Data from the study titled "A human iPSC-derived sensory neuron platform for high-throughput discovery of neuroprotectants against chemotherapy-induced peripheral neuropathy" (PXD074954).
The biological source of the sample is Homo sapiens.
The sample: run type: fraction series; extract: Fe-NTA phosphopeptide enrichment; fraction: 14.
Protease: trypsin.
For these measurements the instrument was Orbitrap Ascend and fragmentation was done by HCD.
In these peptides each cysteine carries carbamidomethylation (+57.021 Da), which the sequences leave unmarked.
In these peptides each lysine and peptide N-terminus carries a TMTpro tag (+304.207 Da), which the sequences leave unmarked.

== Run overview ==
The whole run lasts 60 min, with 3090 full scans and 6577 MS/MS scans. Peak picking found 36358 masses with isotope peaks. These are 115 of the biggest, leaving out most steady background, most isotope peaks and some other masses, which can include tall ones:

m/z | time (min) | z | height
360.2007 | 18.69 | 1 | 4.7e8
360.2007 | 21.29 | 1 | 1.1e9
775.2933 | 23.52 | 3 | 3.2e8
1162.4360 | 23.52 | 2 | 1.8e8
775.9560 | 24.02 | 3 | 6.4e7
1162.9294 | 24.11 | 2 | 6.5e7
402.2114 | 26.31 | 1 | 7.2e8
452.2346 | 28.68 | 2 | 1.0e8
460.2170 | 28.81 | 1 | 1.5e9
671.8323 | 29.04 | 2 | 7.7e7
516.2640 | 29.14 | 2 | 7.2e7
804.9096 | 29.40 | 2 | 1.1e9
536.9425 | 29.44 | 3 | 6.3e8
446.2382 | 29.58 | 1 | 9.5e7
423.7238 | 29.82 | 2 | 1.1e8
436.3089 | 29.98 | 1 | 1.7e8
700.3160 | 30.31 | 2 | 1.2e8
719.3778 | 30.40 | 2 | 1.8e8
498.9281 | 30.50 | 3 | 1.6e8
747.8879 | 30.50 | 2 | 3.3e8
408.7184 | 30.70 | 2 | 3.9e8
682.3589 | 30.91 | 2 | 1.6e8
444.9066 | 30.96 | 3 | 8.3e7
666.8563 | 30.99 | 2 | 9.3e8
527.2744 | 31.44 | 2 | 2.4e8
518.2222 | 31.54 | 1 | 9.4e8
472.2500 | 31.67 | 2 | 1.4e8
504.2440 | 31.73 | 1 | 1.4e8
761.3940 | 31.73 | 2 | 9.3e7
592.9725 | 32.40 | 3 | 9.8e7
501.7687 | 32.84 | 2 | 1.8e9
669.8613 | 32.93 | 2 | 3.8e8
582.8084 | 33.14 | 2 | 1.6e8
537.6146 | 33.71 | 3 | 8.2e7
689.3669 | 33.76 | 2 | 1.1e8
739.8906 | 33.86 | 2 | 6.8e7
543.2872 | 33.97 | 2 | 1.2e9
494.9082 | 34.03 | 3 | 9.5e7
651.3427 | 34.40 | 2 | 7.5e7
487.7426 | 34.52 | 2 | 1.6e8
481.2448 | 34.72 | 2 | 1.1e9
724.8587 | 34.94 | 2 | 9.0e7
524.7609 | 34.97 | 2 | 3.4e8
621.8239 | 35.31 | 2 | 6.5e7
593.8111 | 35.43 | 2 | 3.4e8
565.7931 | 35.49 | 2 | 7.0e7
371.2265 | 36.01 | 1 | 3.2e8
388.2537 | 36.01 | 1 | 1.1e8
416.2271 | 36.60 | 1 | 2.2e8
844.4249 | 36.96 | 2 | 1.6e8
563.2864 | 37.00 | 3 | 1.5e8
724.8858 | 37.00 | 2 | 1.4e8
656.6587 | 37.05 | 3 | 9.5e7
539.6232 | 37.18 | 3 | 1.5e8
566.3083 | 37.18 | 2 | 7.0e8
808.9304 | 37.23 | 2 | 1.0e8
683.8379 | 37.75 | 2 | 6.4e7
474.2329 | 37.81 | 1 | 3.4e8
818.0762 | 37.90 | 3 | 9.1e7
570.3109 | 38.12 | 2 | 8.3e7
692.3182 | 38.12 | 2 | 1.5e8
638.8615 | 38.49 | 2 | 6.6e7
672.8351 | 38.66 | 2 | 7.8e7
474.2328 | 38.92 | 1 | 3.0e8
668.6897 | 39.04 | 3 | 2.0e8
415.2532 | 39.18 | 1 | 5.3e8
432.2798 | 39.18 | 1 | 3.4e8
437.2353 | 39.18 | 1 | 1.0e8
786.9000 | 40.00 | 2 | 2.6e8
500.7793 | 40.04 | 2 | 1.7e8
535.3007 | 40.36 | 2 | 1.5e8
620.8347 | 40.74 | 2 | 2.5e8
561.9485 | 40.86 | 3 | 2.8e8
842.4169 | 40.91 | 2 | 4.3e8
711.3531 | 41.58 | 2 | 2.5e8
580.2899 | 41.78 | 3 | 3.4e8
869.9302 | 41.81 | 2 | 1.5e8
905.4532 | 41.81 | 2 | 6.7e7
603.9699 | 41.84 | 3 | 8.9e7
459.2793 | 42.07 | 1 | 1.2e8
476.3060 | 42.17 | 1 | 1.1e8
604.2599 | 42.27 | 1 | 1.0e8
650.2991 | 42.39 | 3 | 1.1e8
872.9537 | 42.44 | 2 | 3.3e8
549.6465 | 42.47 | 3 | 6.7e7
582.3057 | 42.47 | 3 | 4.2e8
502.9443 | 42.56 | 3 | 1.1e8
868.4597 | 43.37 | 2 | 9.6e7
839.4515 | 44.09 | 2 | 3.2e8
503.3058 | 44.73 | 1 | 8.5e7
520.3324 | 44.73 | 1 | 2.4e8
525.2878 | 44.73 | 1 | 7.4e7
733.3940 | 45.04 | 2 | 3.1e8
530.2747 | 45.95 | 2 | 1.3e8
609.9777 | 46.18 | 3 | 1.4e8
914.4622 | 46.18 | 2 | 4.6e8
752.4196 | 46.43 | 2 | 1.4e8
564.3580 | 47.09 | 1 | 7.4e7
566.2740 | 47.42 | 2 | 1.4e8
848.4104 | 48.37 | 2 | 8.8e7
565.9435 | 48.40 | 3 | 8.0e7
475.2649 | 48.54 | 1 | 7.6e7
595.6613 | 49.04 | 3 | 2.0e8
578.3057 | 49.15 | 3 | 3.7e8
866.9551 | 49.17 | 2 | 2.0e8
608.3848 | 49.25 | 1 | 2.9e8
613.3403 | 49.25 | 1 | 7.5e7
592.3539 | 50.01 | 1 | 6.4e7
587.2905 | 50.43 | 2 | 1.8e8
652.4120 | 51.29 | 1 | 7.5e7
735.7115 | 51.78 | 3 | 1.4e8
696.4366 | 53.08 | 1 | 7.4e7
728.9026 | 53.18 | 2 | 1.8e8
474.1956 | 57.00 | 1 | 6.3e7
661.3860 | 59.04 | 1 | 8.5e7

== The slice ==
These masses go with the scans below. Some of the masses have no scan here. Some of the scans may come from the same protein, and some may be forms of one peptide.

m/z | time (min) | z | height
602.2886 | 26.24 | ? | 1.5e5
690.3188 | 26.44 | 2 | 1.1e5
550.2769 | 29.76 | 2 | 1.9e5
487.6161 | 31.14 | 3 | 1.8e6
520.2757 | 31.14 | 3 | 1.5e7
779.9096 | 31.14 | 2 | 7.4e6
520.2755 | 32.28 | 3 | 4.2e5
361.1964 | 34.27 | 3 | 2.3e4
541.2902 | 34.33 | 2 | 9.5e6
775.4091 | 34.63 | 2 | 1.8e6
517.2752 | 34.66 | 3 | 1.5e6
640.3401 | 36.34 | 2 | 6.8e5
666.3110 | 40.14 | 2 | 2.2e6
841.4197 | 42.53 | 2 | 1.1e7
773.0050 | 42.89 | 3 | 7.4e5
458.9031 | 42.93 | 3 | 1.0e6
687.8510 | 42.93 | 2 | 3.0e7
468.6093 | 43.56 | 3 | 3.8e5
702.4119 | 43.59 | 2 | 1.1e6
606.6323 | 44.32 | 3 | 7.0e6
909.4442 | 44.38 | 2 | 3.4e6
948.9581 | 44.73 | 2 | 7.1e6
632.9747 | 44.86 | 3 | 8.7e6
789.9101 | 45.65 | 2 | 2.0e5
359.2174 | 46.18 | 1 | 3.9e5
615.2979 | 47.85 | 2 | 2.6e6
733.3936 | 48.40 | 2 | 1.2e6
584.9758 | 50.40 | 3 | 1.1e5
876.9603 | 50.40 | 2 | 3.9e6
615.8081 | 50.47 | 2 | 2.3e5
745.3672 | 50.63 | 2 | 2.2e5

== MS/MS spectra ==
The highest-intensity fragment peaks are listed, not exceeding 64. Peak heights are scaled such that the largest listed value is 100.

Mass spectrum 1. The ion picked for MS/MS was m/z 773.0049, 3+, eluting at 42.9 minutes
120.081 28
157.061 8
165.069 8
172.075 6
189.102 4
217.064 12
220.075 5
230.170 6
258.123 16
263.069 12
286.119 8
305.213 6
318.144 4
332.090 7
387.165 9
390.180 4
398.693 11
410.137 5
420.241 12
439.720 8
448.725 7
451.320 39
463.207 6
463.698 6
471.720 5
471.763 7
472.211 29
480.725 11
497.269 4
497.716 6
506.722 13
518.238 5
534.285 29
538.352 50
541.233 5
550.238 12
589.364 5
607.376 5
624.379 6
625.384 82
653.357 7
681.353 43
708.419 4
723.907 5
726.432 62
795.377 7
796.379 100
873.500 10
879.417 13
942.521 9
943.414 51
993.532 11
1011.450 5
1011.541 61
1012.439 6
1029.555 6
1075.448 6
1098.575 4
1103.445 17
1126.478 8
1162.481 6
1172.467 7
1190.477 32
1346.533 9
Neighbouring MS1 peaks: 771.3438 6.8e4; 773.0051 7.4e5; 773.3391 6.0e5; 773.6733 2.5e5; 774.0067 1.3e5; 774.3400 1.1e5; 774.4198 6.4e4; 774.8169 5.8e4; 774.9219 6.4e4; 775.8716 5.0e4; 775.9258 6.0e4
Interpreted peaks: immonium F at 120.081, int(DM[Oxidation]) at 263.069, intact tag at 305.213, int(FDM[Oxidation]) at 410.137, b1 at 420.241, y1 at 451.320, y6-H3PO4++ at 471.763, b2 at 534.285, y2 at 538.352, y3-H2O at 607.376, y3 at 625.384, a3 at 653.357, b3 at 681.353, y4-H2O at 708.419, y4 at 726.432, b4 at 796.379, y5 at 873.500, b5-CH4SO at 879.417, y6-H3PO4 at 942.521, b5 at 943.414, y7-H3PO4 at 1029.555, a6 at 1075.448, b6 at 1103.445, b7-CH4SO at 1126.478, a7 at 1162.481, b7-H2O at 1172.467, b7 at 1190.477, b9-H3PO4 at 1346.533
Suggested sequence: DNFDM[Oxidation]CSSS[Phospho]FTSSK, probability 90%; or DNFDM[Oxidation]CSS[Phospho]SFTSSK, probability 10%
The fragments leave the site open.

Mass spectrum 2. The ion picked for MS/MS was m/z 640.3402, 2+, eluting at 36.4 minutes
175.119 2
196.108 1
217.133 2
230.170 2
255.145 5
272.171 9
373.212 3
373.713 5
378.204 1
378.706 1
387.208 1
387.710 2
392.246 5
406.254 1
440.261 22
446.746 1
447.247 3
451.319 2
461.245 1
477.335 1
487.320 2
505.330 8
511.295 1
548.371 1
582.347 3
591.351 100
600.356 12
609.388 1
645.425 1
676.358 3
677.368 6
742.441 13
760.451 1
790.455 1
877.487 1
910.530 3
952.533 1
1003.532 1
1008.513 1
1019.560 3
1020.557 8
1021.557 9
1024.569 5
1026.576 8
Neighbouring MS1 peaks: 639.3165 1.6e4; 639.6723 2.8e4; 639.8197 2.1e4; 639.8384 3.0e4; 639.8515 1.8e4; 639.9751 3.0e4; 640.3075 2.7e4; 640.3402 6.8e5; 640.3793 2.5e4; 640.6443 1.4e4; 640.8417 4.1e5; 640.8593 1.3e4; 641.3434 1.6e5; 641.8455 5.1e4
Interpreted peaks: y1 at 175.119, y2-NH3 at 255.145, y2 at 272.171, b1 at 392.246, a2 at 477.335, b2-H2O at 487.320, b2 at 505.330, precursor-H3PO4++ at 591.351, y6-H3PO4 at 677.368, y7-H3PO4 at 790.455, b6-H3PO4 at 910.530, b6 at 1008.513
Suggested sequence: SLPQPT[Phospho]PR, probability 98%

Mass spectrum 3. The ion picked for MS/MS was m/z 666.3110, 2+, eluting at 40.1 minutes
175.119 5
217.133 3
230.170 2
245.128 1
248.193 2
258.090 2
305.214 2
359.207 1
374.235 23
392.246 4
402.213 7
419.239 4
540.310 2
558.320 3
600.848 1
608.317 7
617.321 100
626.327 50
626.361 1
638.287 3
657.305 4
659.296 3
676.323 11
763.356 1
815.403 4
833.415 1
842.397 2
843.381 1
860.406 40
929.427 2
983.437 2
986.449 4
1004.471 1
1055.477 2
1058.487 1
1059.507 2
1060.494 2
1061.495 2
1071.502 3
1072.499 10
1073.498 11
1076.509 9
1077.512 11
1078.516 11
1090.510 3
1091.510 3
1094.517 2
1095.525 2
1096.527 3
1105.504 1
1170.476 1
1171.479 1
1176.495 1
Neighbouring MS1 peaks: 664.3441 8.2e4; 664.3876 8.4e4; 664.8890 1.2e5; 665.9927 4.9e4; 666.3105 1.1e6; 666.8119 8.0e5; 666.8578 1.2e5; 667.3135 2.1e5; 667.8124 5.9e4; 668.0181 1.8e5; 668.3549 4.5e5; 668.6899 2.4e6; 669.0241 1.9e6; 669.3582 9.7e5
Interpreted peaks: y1 at 175.119, int(PF-CO) at 217.133, int(PF) at 245.128, int(PC) at 258.090, intact tag at 305.214, y3-NH3 at 402.213, y3 at 419.239, b3-H3PO4 at 558.320, precursor-H3PO4++ at 617.321, b3-H2O at 638.287, precursor-H2O++ at 657.305, y5-NH3 at 659.296, y5 at 676.323, y6 at 763.356, b5-H3PO4 at 815.403, y7-H2O at 842.397, y7-NH3 at 843.381, y7 at 860.406
Suggested sequence: S[Phospho]PSPCPFR, probability 99%

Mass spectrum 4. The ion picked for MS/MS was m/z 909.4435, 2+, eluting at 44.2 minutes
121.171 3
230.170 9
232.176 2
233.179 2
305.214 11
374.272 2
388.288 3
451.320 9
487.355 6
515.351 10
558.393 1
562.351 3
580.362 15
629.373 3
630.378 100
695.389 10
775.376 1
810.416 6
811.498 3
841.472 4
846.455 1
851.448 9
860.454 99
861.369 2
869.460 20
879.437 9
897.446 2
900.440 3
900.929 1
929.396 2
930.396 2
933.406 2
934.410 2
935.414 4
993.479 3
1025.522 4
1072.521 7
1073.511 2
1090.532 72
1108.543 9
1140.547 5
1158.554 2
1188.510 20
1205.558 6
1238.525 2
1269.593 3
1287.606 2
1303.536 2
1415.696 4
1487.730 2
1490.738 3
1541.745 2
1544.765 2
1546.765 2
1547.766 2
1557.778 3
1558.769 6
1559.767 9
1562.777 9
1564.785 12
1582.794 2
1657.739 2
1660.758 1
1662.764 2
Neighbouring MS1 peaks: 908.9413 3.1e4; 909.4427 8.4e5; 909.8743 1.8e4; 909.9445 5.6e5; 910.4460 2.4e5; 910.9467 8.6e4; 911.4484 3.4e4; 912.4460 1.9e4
Interpreted peaks: intact tag at 305.214, a1 at 374.272, y1 at 451.320, a2 at 487.355, b2 at 515.351, y2-H2O at 562.351, y2 at 580.362, b3 at 630.378, y3 at 695.389, y4 at 810.416, b5 at 841.472, precursor-H3PO4++ at 860.454, y5-H3PO4 at 879.437, precursor-H2O++ at 900.440, precursor-NH3++ at 900.929, y6-H3PO4 at 993.479, b7-H3PO4 at 1025.522, y7-H3PO4 at 1090.532, b8-H3PO4 at 1140.547, y7 at 1188.510, y8-H3PO4 at 1205.558, b8 at 1238.525, b9-H3PO4 at 1269.593, y8 at 1303.536
Suggested sequence: PLDPNS[Phospho]DDEK, probability 99%

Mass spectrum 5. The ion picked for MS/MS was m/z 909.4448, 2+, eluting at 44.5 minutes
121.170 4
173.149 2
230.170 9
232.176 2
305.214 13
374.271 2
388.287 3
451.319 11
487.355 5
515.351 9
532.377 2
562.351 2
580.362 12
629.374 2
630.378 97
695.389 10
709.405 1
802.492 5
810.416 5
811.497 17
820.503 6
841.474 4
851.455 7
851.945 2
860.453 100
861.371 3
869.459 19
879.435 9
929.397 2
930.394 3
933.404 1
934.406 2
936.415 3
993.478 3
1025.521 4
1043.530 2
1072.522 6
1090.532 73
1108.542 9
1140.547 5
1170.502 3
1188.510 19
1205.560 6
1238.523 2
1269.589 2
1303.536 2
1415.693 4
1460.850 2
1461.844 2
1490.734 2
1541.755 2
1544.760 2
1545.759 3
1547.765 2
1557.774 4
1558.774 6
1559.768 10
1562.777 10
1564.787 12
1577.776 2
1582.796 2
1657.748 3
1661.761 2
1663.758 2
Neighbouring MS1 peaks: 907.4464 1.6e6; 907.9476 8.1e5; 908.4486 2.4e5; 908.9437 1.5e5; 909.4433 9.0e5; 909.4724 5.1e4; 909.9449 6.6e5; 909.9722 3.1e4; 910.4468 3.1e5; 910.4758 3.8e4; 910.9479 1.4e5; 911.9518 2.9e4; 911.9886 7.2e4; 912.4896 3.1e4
The same precursor as scan 4 and at about the same time. Shared peaks include scan 4's b5, b8, y1, y2, y3, y4, y7 and y8.
Interpreted peaks: intact tag at 305.214, a1 at 374.271, y1 at 451.319, a2 at 487.355, b2 at 515.351, y2-H2O at 562.351, y2 at 580.362, b3 at 630.378, y3 at 695.389, y4 at 810.416, b5 at 841.474, precursor-H3PO4++ at 860.453, y5-H3PO4 at 879.435, y6-H3PO4 at 993.478, b7-H3PO4 at 1025.521, y7-H3PO4 at 1090.532, b8-H3PO4 at 1140.547, y7-H2O at 1170.502, y7 at 1188.510, y8-H3PO4 at 1205.560, b8 at 1238.523, b9-H3PO4 at 1269.589, y8 at 1303.536
Suggested sequence: PLDPNS[Phospho]DDEK, probability 99%

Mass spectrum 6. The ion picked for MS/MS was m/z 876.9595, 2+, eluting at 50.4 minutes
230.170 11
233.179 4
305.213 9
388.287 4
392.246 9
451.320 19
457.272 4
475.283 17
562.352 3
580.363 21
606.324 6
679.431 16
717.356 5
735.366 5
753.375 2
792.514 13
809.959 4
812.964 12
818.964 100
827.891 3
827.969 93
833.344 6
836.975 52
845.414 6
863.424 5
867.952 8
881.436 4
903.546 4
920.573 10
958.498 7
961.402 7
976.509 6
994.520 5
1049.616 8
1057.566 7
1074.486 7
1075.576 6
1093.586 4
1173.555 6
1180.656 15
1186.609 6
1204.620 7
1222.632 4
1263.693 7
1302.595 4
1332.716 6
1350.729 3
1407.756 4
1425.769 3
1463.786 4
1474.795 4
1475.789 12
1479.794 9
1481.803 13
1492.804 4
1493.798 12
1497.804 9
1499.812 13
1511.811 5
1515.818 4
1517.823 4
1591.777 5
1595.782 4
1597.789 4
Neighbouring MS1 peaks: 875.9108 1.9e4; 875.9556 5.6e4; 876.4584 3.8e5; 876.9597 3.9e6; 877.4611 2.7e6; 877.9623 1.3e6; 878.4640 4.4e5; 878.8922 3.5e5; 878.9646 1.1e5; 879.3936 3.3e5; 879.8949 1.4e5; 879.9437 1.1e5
Interpreted peaks: intact tag at 305.213, b1 at 392.246, y1 at 451.320, b2-H3PO4 at 475.283, y2-H2O at 562.352, y2 at 580.363, b3-H3PO4 at 606.324, y3 at 679.431, b4-H3PO4 at 735.366, y4 at 792.514, precursor-H3PO4++ at 827.969, b4 at 833.344, b5-H3PO4 at 863.424, precursor-H2O++ at 867.952, y5-NH3 at 903.546, y5 at 920.573, b5 at 961.402, b6-H3PO4 at 976.509, y6 at 1049.616, b6 at 1074.486, b7-H3PO4 at 1075.576, b7 at 1173.555, y7 at 1180.656, b8-H3PO4 at 1204.620, y8-H3PO4 at 1263.693, b8 at 1302.595
Suggested sequence: ST[Phospho]MEQLVEK, probability 99%

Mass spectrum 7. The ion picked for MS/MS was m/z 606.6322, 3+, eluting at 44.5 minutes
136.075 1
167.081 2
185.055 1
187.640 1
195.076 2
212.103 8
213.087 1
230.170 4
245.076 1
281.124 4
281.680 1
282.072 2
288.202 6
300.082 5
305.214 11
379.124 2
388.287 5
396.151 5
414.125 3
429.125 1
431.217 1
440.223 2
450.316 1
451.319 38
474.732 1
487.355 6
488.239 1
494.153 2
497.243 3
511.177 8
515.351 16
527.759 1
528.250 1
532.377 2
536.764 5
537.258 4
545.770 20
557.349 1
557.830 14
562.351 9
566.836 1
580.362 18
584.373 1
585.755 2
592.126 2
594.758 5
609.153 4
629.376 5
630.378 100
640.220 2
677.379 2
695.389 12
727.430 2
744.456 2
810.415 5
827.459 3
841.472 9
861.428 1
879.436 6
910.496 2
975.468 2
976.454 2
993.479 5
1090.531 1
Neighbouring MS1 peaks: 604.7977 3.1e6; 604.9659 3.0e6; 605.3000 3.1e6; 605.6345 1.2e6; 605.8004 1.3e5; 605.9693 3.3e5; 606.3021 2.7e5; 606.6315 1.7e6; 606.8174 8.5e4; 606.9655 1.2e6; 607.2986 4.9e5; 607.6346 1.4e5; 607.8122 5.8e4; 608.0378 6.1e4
Same neutral mass as scan 5, in a different charge state and at about the same time. Recurring here: that scan's b2, b3, b5, y1, y2, y3 and y4.
Interpreted peaks: int(PN) at 212.103, int(DP) at 213.087, int(DE) at 245.076, y2-H2O++ at 281.680, intact tag at 305.214, y5-H3PO4++ at 440.223, y1 at 451.319, a2 at 487.355, y6-H3PO4++ at 497.243, b2 at 515.351, y7-H3PO4++ at 545.770, y2-H2O at 562.351, y2 at 580.362, y7-H2O++ at 585.755, y7++ at 594.758, int(PNS[Phospho]DD) at 609.153, b3 at 630.378, y3-H2O at 677.379, y3 at 695.389, b4 at 727.430, y4 at 810.415, b5 at 841.472, y5-H3PO4 at 879.436, b6-H3PO4 at 910.496, y6-H3PO4 at 993.479, y7-H3PO4 at 1090.531
Suggested sequence: PLDPNS[Phospho]DDEK, probability 99%

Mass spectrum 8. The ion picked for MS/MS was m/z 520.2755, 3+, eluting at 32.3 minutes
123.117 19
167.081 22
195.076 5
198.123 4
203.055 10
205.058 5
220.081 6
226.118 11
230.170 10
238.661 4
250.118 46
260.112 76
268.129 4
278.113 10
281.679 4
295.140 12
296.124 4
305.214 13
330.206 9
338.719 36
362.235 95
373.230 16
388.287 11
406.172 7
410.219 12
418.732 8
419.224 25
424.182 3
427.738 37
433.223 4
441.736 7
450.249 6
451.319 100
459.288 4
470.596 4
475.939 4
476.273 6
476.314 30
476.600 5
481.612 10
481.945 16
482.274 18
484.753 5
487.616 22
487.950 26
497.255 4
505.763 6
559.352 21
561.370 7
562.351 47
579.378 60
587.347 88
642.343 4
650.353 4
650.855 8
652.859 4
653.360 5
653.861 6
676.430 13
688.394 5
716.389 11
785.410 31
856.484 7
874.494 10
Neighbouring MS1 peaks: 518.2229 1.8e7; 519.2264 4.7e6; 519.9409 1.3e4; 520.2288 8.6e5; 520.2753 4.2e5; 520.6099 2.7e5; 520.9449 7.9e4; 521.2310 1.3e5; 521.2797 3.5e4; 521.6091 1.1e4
Interpreted peaks: int(PQ-CO) at 198.123, int(PQ) at 226.118, y2-NH3++ at 281.679, intact tag at 305.214, y3-NH3++ at 330.206, y3++ at 338.719, b1 at 362.235, y4-H3PO4++ at 373.230, y1 at 451.319, b2 at 459.288, precursor-H3PO4+++ at 487.616, precursor-H3PO4+++ isotope at 487.950, a3 at 559.352, y2-H2O at 561.370, y2-NH3 at 562.351, y2 at 579.378, b3 at 587.347, y3 at 676.430, a4 at 688.394, b4 at 716.389, b5-H3PO4 at 785.410, y5-H3PO4 at 874.494
Suggested sequence: GPQES[Phospho]PQK, probability 99%

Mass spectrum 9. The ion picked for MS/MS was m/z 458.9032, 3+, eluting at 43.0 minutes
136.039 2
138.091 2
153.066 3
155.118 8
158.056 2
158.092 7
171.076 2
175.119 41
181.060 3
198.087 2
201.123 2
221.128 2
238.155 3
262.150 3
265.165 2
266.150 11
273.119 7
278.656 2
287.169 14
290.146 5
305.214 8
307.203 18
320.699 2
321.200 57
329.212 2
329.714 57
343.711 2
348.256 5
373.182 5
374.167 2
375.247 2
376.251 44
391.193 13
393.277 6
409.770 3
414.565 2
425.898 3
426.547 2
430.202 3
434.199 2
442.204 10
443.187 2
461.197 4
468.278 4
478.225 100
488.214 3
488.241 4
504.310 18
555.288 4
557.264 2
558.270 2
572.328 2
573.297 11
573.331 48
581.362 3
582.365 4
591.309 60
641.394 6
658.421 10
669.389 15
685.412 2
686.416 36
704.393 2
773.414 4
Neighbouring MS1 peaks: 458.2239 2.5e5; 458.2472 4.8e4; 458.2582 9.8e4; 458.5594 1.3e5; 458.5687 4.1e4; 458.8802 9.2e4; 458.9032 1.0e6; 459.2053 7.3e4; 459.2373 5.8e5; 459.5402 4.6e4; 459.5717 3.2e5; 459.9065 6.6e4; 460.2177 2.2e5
Interpreted peaks: y1-NH3 at 158.092, y1 at 175.119, int(LS) at 201.123, y2-NH3 at 273.119, y2 at 290.146, intact tag at 305.214, a1 at 348.256, y3-H2O at 373.182, y3-NH3 at 374.167, b1 at 376.251, y3 at 391.193, y4-NH3 at 461.197, y4 at 478.225, b2 at 504.310, y5-H2O at 573.297, b3-H3PO4 at 573.331, y5 at 591.309, b4-H3PO4 at 686.416, y6 at 704.393, y7-H3PO4 at 773.414
Suggested sequence: AQS[Phospho]LLSTDR, probability 99%

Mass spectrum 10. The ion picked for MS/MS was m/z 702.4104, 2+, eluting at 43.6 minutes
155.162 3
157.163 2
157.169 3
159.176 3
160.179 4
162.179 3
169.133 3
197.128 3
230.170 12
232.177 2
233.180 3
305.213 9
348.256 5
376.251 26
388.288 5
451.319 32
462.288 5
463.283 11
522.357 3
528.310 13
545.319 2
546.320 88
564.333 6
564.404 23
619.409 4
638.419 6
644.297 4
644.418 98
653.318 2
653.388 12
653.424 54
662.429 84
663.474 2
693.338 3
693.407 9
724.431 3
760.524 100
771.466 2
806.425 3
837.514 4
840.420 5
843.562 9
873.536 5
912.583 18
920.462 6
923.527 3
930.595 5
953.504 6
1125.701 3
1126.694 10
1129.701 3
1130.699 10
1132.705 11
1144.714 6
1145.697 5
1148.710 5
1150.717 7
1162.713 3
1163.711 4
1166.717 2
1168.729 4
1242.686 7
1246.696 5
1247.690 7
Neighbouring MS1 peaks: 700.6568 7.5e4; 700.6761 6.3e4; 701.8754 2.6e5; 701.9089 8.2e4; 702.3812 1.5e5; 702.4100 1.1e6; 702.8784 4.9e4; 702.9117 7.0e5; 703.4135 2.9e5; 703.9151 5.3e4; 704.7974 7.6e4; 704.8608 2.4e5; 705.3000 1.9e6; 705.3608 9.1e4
Interpreted peaks: int(PV-CO) at 169.133, int(PV) at 197.128, intact tag at 305.213, a1 at 348.256, b1 at 376.251, y1 at 451.319, b2 at 463.283, b3-H3PO4 at 546.320, y2 at 564.404, b3 at 644.297, precursor-H3PO4++ at 653.424, y3 at 663.474, precursor-H2O++ at 693.407, y4 at 760.524, b5 at 840.420, y5-H3PO4 at 843.562, y5-H2O at 923.527, y6-H3PO4 at 930.595, b6 at 953.504
Suggested sequence: AST[Phospho]PVLK, probability 99%

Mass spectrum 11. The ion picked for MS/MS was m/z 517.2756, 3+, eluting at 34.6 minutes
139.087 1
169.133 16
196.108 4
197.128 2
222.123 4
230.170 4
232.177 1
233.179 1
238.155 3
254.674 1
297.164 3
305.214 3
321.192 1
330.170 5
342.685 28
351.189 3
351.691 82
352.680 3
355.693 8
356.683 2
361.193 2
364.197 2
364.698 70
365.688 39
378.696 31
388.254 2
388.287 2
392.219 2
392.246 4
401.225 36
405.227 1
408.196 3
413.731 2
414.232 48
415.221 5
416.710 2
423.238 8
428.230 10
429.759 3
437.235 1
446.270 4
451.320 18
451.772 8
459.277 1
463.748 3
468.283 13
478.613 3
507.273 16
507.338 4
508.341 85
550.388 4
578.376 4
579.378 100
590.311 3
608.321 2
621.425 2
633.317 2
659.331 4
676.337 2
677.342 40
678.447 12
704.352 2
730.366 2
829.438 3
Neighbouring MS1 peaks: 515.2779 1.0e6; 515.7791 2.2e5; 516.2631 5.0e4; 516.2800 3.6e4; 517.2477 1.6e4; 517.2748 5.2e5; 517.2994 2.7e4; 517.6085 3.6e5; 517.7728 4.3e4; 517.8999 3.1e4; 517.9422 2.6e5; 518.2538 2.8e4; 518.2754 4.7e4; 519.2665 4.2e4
Interpreted peaks: y2++ at 254.674, intact tag at 305.214, y5++ at 388.254, b1 at 392.246, y1 at 451.320, b2 at 507.273, y2 at 508.341, y3 at 579.378, b3-H2O at 590.311, b3 at 608.321, b4-H3PO4 at 677.342, y4 at 678.447
Suggested sequence: SDTS[Phospho]PVAGK, probability 98%

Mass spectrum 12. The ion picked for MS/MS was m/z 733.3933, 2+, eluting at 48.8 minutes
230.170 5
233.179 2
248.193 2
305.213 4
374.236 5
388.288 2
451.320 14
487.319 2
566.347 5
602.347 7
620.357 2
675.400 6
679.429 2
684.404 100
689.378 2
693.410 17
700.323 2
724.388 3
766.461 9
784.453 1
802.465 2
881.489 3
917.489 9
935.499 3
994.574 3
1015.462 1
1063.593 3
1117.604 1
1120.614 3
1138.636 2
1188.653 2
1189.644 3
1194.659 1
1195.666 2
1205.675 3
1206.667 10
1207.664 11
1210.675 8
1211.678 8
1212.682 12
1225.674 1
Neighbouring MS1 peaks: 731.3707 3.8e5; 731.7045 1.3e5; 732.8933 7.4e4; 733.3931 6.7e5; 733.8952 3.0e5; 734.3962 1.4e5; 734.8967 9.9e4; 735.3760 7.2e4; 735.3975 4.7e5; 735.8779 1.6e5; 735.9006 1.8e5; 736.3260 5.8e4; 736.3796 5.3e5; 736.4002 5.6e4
Interpreted peaks: intact tag at 305.213, y1 at 451.320, b2-H3PO4 at 487.319, y2 at 566.347, b3-H3PO4 at 602.347, y3 at 679.429, precursor-H3PO4++ at 684.404, b4-H3PO4 at 689.378, b3 at 700.323, precursor-H2O++ at 724.388, y4 at 766.461, b5-H3PO4 at 802.465, y5 at 881.489, b6-H3PO4 at 917.489, y6 at 994.574, b6 at 1015.462
Suggested sequence: S[Phospho]LDSIDK, probability 90%; or S[Phospho]LDSLDK, probability 10%
I/L variants: identical fragment masses.

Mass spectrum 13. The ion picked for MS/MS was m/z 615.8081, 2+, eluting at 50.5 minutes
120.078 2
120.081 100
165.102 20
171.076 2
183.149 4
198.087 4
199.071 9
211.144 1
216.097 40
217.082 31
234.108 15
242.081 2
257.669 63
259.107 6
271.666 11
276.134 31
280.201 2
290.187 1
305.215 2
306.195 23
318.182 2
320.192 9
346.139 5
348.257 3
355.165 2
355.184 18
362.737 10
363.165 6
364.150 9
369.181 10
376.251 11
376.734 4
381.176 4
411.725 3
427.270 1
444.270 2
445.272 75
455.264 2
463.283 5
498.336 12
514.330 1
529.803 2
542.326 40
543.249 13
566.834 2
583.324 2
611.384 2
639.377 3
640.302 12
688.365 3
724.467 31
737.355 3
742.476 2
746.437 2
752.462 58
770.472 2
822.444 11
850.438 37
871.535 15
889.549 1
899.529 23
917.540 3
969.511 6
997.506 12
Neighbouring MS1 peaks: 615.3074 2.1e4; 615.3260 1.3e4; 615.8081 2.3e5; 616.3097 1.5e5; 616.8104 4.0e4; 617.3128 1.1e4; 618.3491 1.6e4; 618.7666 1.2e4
Interpreted peaks: immonium F at 120.081, int(PL-CO) at 183.149, int(PL) at 211.144, y2-H2O at 216.097, y2-NH3 at 217.082, y2 at 234.108, int(FQ) at 276.134, intact tag at 305.215, a1 at 348.257, y3-H2O at 363.165, y3-NH3 at 364.150, b1 at 376.251, y3 at 381.176, b2-H3PO4 at 445.272, int(PPLF) at 455.264, b3-H3PO4 at 542.326, b2 at 543.249, int(PPLFQ) at 583.324, b4-H3PO4 at 639.377, b3 at 640.302, y6 at 688.365, b4 at 737.355, b5-H3PO4 at 752.462, a5 at 822.444, b5 at 850.438, b6-H3PO4 at 899.529, a6 at 969.511, b6 at 997.506
Suggested sequence: AS[Phospho]PPLFQS, probability 99%

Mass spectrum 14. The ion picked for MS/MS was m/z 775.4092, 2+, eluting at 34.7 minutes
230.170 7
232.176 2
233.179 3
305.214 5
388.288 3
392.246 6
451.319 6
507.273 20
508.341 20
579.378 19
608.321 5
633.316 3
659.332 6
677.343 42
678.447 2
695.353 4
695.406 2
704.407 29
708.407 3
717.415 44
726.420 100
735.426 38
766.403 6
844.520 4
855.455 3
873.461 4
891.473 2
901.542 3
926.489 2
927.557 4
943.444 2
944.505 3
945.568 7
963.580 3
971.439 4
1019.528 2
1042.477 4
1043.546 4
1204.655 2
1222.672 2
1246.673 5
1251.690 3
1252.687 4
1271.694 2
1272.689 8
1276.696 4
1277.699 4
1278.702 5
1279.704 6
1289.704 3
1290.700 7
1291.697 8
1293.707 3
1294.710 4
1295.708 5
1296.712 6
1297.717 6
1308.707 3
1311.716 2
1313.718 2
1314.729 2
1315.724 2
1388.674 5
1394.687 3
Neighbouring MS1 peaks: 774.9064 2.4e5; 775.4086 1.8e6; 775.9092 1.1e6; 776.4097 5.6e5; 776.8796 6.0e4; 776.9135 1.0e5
The same neutral mass as scan 11, in a different charge state and at about the same time. Shared peaks include that scan's b1, b2, b3, y1, y2, y3 and y4.
Interpreted peaks: intact tag at 305.214, b1 at 392.246, y1 at 451.319, b2 at 507.273, y2 at 508.341, y3 at 579.378, b3 at 608.321, b4-H3PO4 at 677.343, y4 at 678.447, precursor-H3PO4++ at 726.420, precursor-H2O++ at 766.403, y6-H3PO4 at 844.520, b6-H3PO4 at 873.461, a6 at 943.444, b7-H3PO4 at 944.505, y7-H3PO4 at 945.568, b6 at 971.439, b7 at 1042.477, y7 at 1043.546
Suggested sequence: SDTS[Phospho]PVAGK, probability 99%

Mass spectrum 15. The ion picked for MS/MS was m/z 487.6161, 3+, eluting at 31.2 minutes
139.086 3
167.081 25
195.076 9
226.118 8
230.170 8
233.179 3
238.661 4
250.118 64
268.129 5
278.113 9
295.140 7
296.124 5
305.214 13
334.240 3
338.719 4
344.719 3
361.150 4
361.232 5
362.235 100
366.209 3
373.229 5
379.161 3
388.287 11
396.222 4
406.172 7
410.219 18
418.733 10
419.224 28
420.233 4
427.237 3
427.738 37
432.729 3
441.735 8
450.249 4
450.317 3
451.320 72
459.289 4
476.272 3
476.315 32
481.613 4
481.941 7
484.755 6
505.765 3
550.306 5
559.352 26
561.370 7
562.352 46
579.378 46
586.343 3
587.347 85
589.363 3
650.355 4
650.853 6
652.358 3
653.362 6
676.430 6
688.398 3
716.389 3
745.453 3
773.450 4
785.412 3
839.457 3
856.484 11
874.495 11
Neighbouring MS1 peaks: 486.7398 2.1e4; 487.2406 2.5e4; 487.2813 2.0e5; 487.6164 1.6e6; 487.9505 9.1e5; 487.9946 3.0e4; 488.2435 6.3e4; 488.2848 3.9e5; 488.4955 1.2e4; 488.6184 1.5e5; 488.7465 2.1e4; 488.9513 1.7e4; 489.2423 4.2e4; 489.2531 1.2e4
Against scan 8, the neutral mass is about 97.98 Da lighter. Shared peaks include that scan's b1, b2, b3, b4, y1, y2, y3 and y3++.
Interpreted peaks: int(S[Dehydrated]P-CO) at 139.086, int(S[Dehydrated]P) at 167.081, int(PQ) at 226.118, int(ES[Dehydrated]P-H2O) at 278.113, int(S[Dehydrated]PQ) at 295.140, int(ES[Dehydrated]P) at 296.124, intact tag at 305.214, a1 at 334.240, y3++ at 338.719, b1 at 362.235, y4++ at 373.229, y1 at 451.320, b2 at 459.289, precursor-H2O+++ at 481.613, precursor-NH3+++ at 481.941, y7++ at 550.306, a3 at 559.352, y2-H2O at 561.370, y2-NH3 at 562.352, y2 at 579.378, b3 at 587.347, y3 at 676.430, a4 at 688.398, b4 at 716.389, y4 at 745.453, b5 at 785.412, y5-H2O at 856.484, y5 at 874.495
Suggested sequence: GPQES[Dehydrated]PQK, probability 90%

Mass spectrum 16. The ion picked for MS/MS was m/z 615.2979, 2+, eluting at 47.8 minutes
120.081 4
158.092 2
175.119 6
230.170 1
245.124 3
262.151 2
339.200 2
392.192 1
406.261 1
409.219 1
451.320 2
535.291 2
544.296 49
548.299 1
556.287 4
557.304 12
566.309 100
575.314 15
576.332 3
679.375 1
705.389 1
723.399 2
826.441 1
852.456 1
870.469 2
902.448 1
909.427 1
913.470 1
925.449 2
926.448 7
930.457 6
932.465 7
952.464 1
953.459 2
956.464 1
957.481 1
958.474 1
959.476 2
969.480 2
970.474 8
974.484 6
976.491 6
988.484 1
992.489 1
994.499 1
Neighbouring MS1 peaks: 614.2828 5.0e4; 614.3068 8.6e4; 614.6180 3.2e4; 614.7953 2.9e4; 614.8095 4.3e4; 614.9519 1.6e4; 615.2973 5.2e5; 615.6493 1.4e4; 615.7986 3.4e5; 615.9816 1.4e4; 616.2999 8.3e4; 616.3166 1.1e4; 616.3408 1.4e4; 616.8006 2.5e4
Interpreted peaks: immonium F at 120.081, y1-NH3 at 158.092, y1 at 175.119, y2-NH3 at 245.124, y2 at 262.151, y3-NH3 at 392.192, b1 at 406.261, y3 at 409.219, y4 at 556.287, precursor-H3PO4++ at 566.309, b3-H3PO4 at 576.332, b4-H3PO4 at 723.399, b5-H3PO4 at 870.469
Suggested sequence: TTS[Phospho]FFSR, probability 55%; or TT[Phospho]SFFSR, probability 40%
The fragments leave the site open.

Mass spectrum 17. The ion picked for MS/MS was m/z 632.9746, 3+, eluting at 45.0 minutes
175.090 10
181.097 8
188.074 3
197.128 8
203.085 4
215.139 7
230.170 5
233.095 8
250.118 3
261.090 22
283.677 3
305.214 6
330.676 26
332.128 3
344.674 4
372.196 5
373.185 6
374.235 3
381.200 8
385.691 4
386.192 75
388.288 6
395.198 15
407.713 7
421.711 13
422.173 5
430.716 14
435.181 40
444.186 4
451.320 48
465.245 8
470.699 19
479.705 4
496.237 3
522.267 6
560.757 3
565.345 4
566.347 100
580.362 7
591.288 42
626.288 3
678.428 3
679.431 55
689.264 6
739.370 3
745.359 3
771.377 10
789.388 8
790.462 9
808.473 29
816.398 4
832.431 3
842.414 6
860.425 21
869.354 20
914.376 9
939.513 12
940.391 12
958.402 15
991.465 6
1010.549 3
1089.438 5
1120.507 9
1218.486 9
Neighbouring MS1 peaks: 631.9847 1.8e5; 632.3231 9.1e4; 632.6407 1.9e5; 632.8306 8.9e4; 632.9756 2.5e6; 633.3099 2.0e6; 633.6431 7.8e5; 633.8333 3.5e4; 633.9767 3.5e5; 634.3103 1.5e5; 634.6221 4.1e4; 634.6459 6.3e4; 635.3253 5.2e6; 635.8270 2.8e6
Interpreted peaks: int(AM-CO) at 175.090, int(AM) at 203.085, int(ME-CO) at 233.095, int(ME) at 261.090, y2++ at 283.677, intact tag at 305.214, int(AME) at 332.128, y1 at 451.320, b1 at 465.245, b2 at 522.267, y2 at 566.347, b3-H3PO4 at 591.288, y3 at 679.431, b3 at 689.264, b5-H3PO4 at 789.388, y4-H2O at 790.462, y4 at 808.473, b6-H3PO4 at 860.425, b5-H2O at 869.354, y5 at 939.513, b6-H2O at 940.391, b6 at 958.402, b7-H3PO4 at 991.465, y6 at 1010.549, b7 at 1089.438, b8-H3PO4 at 1120.507, b8 at 1218.486
Suggested sequence: CGS[Phospho]PTAMEIDK, probability 99%

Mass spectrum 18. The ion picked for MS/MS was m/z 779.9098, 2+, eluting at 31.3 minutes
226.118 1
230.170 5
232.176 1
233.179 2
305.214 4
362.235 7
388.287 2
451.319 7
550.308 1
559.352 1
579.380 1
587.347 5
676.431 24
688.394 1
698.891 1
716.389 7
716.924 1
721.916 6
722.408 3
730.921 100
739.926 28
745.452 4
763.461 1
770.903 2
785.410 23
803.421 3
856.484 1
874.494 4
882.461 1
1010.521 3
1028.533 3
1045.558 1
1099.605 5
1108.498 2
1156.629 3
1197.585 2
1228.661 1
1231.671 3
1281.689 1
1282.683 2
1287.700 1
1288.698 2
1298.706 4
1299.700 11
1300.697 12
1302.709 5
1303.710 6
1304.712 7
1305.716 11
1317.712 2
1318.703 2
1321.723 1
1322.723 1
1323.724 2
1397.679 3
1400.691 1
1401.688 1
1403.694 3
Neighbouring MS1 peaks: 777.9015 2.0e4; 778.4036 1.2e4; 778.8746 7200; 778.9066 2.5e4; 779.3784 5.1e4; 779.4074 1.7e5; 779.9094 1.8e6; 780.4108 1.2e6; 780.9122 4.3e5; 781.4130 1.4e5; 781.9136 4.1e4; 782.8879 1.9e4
Same neutral mass as scan 8, at another charge. Recurring here: that scan's b1, b3, b4, y1, y2 and y3.
Interpreted peaks: int(PQ) at 226.118, intact tag at 305.214, b1 at 362.235, y1 at 451.319, y7-H3PO4++ at 550.308, a3 at 559.352, y2 at 579.380, b3 at 587.347, y3 at 676.431, a4 at 688.394, b4 at 716.389, precursor-H3PO4++ at 730.921, y4-H3PO4 at 745.452, precursor-H2O++ at 770.903, b5-H3PO4 at 785.410, y5-H3PO4 at 874.494, b6-H3PO4 at 882.461, b7-H3PO4 at 1010.521, y7-H3PO4 at 1099.605, b7 at 1108.498, y7 at 1197.585
Suggested sequence: GPQES[Phospho]PQK, probability 99%

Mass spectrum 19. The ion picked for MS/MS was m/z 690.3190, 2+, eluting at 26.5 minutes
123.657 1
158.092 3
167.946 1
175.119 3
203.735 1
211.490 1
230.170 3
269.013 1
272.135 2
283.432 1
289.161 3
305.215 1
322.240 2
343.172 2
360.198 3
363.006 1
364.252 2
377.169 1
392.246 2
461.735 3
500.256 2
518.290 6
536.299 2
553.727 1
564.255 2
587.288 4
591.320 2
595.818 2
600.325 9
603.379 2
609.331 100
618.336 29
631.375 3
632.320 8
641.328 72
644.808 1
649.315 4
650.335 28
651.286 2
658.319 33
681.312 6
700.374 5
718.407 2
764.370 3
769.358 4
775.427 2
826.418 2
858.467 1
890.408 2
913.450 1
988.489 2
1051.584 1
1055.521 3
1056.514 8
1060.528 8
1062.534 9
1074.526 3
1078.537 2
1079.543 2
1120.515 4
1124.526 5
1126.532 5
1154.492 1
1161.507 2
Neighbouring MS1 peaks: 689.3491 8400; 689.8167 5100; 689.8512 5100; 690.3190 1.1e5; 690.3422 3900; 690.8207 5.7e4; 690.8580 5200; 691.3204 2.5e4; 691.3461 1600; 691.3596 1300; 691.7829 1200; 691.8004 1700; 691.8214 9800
Interpreted peaks: y1-NH3 at 158.092, y1 at 175.119, y3-NH3 at 272.135, y3 at 289.161, intact tag at 305.215, y4-NH3 at 343.172, y4 at 360.198, a1 at 364.252, b1 at 392.246, y6-CH4SO at 500.256, b3-H3PO4 at 518.290, y6 at 564.255, y7-CH4SO at 587.288, b4-H3PO4 at 631.375, precursor-H3PO4++ at 641.328, y7 at 651.286, precursor-CH4SO++ at 658.319, precursor-H2O++ at 681.312, y8-CH4SO at 700.374, b5-H3PO4 at 718.407, y8 at 764.370, b6-H3PO4 at 775.427, y10-H3PO4 at 890.408
Suggested sequence: SGS[Phospho]ISGM[Oxidation]AGGR, probability 95%

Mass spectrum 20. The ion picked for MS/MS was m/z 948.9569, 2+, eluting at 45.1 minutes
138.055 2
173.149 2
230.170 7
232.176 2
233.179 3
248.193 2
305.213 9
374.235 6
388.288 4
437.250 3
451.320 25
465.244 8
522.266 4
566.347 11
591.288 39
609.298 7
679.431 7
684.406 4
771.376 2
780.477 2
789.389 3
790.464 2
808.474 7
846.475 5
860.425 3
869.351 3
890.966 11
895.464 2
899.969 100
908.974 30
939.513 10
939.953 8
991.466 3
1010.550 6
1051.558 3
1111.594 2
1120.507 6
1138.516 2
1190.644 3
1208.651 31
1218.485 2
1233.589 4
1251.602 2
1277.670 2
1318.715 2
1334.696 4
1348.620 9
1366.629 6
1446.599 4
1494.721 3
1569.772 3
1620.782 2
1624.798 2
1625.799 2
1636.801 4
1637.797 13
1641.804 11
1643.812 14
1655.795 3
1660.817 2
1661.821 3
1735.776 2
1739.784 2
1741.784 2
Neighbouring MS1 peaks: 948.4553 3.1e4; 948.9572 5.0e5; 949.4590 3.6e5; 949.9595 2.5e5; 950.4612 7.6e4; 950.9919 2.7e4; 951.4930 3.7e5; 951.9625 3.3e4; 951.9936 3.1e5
Same neutral mass as scan 17, at another charge and at about the same time. Recurring here: that scan's b2, b8, y1, y2, y3, y4, y5 and y6.
Interpreted peaks: intact tag at 305.213, a1 at 437.250, y1 at 451.320, b1 at 465.244, b2 at 522.266, y2 at 566.347, b3-H3PO4 at 591.288, y3 at 679.431, b5-H3PO4 at 789.389, y4-H2O at 790.464, y4 at 808.474, b6-H3PO4 at 860.425, b5-H2O at 869.351, precursor-H3PO4++ at 899.969, y5 at 939.513, precursor-H2O++ at 939.953, b7-H3PO4 at 991.466, y6 at 1010.550, y7 at 1111.594, b8-H3PO4 at 1120.507, y8-H2O at 1190.644, y8 at 1208.651, b8 at 1218.485, b9-H3PO4 at 1233.589, y9-H3PO4 at 1277.670, y10-H3PO4 at 1334.696, b10-H3PO4 at 1348.620, b10 at 1446.599
Suggested sequence: CGS[Phospho]PTAMEIDK, probability 99%

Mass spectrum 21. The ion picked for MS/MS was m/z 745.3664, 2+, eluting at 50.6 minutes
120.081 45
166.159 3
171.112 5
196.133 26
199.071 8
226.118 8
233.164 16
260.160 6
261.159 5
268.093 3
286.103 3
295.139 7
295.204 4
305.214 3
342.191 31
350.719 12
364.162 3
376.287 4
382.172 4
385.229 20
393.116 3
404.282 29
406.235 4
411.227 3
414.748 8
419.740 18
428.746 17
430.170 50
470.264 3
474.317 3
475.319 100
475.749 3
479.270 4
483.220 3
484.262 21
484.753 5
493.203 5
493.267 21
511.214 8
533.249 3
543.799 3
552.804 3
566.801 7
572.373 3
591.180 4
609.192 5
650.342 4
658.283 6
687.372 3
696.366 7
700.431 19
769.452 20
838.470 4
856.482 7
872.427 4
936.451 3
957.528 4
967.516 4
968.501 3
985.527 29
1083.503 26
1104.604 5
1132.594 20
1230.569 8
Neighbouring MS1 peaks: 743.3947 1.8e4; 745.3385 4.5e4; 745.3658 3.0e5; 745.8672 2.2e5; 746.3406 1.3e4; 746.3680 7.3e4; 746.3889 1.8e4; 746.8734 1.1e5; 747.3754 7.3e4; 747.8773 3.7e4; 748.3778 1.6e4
Interpreted peaks: immonium F at 120.081, int(IG) at 171.112, int(PQ) at 226.118, int(FI-CO) at 233.164, y3 at 260.160, int(FI) at 261.159, intact tag at 305.214, a1 at 376.287, int(PQS[Phospho]) at 393.116, b1 at 404.282, b2 at 475.319, b3 at 572.373, int(PQS[Phospho]SE) at 609.192, b4 at 700.431, b5-H3PO4 at 769.452, b6-H3PO4 at 856.482, b6-H2O at 936.451, b7-H3PO4 at 985.527, b7 at 1083.503, b8-H3PO4 at 1132.594, b8 at 1230.569
Suggested sequence: VAPQS[Phospho]SEFIGA, probability 90%; or VAPQSS[Phospho]EFIGA, probability 5%
The fragments leave the site open.

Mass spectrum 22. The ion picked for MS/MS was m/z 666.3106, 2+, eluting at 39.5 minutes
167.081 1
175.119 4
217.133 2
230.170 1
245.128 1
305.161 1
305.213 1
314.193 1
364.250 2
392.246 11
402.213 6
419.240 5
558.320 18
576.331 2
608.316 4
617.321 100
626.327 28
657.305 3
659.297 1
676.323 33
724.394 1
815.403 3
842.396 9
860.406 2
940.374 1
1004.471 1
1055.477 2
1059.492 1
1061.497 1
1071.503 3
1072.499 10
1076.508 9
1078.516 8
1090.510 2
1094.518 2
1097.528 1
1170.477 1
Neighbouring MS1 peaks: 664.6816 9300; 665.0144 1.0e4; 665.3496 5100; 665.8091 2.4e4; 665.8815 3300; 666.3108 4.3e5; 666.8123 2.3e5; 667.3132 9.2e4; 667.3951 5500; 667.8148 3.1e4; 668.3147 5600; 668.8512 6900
Same precursor as scan 3. A modification may sit on another residue here, which would move the fragments between the two sites. Shared peaks include scan 3's y1, y3 and y5.
Interpreted peaks: y1 at 175.119, int(PF-CO) at 217.133, int(PF) at 245.128, y2-NH3 at 305.161, intact tag at 305.213, a1 at 364.250, b1 at 392.246, y3-NH3 at 402.213, y3 at 419.240, b3-H3PO4 at 558.320, precursor-H3PO4++ at 617.321, precursor-H2O++ at 657.305, y5-NH3 at 659.297, y5 at 676.323, b5-H3PO4 at 815.403, y7-H3PO4 at 842.396, y7 at 940.374
Suggested sequence: SPS[Phospho]PCPFR, probability 99%

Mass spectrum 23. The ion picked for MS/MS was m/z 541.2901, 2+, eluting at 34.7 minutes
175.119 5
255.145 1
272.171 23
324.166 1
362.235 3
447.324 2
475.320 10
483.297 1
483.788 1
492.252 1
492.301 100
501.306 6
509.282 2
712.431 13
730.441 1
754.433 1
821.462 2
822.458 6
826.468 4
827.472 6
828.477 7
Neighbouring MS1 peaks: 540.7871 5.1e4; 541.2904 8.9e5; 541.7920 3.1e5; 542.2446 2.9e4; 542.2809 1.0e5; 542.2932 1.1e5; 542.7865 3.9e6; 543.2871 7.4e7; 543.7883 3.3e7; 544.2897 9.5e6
Interpreted peaks: y1 at 175.119, y2-NH3 at 255.145, y2 at 272.171, b1 at 362.235, a2 at 447.324, b2 at 475.320, precursor-H3PO4++ at 492.301, y5-H3PO4 at 509.282, b5-H3PO4 at 712.431
Suggested sequence: GIPAS[Phospho]PR, probability 99%

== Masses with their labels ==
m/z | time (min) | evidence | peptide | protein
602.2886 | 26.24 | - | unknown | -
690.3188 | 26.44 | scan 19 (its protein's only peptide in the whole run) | SGS[Phospho]ISGM[Oxidation]AGGR | CASKIN1 (rests on one peptide)
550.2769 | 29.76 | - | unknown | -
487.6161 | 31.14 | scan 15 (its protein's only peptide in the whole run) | GPQES[Dehydrated]PQK | STK11IP (rests on one peptide)
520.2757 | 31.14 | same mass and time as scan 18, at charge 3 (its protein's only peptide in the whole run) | GPQES[Phospho]PQK | STK11IP (rests on one peptide)
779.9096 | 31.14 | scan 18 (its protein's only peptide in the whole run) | GPQES[Phospho]PQK | STK11IP (rests on one peptide)
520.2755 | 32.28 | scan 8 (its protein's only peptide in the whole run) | GPQES[Phospho]PQK | STK11IP (rests on one peptide)
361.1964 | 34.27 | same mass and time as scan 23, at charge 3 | GIPAS[Phospho]PR | ITPKB
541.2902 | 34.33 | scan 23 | GIPAS[Phospho]PR | ITPKB
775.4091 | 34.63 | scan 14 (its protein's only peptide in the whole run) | SDTS[Phospho]PVAGK | SYTL5 (rests on one peptide)
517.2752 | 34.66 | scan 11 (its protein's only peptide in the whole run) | SDTS[Phospho]PVAGK | SYTL5 (rests on one peptide)
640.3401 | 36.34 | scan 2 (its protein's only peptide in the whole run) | SLPQPT[Phospho]PR | RAD51AP2 (rests on one peptide)
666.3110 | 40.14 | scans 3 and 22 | S[Phospho]PSPCPFR | ITPKB
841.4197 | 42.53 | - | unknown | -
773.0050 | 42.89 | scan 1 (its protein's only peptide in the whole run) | DNFDM[Oxidation]CSSS[Phospho]FTSSK (site uncertain) | STK33 (rests on one peptide)
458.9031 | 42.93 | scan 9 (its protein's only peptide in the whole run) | AQS[Phospho]LLSTDR | PSMD11 (rests on one peptide)
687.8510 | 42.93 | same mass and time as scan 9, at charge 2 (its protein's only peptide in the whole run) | AQS[Phospho]LLSTDR | PSMD11 (rests on one peptide)
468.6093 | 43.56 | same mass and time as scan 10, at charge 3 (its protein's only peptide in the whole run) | AST[Phospho]PVLK | TLE1 (rests on one peptide)
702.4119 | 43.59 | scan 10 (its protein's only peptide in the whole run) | AST[Phospho]PVLK | TLE1 (rests on one peptide)
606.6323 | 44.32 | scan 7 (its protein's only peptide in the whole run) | PLDPNS[Phospho]DDEK | NKX6-1 (or a close relative) (rests on one peptide)
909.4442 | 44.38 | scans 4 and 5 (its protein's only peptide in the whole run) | PLDPNS[Phospho]DDEK | NKX6-1 (or a close relative) (rests on one peptide)
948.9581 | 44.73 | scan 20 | CGS[Phospho]PTAMEIDK | ITPKB
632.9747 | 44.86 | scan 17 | CGS[Phospho]PTAMEIDK | ITPKB
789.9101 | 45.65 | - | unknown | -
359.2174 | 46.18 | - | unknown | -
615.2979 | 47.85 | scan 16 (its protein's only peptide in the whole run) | TTS[Phospho]FFSR (site uncertain) | FRMD8 (rests on one peptide)
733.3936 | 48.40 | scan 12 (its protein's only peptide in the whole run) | S[Phospho]LDSIDK | FRYL (or a close relative) (rests on one peptide)
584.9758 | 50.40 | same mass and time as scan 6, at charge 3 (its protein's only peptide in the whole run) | ST[Phospho]MEQLVEK | SBF2 (rests on one peptide)
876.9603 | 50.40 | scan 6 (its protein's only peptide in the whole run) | ST[Phospho]MEQLVEK | SBF2 (rests on one peptide)
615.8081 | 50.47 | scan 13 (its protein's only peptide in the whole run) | AS[Phospho]PPLFQS | PER2 (rests on one peptide)
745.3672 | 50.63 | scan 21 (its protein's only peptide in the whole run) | VAPQS[Phospho]SEFIGA (site uncertain) | EGFR (rests on one peptide)

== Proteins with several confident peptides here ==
- Scans 3, 17, 20, 22 and 23: 3 peptides of Inositol-trisphosphate 3-kinase B (ITPKB, P27987). These scans cover residues 174-181 and 260-277 of its 946 residues.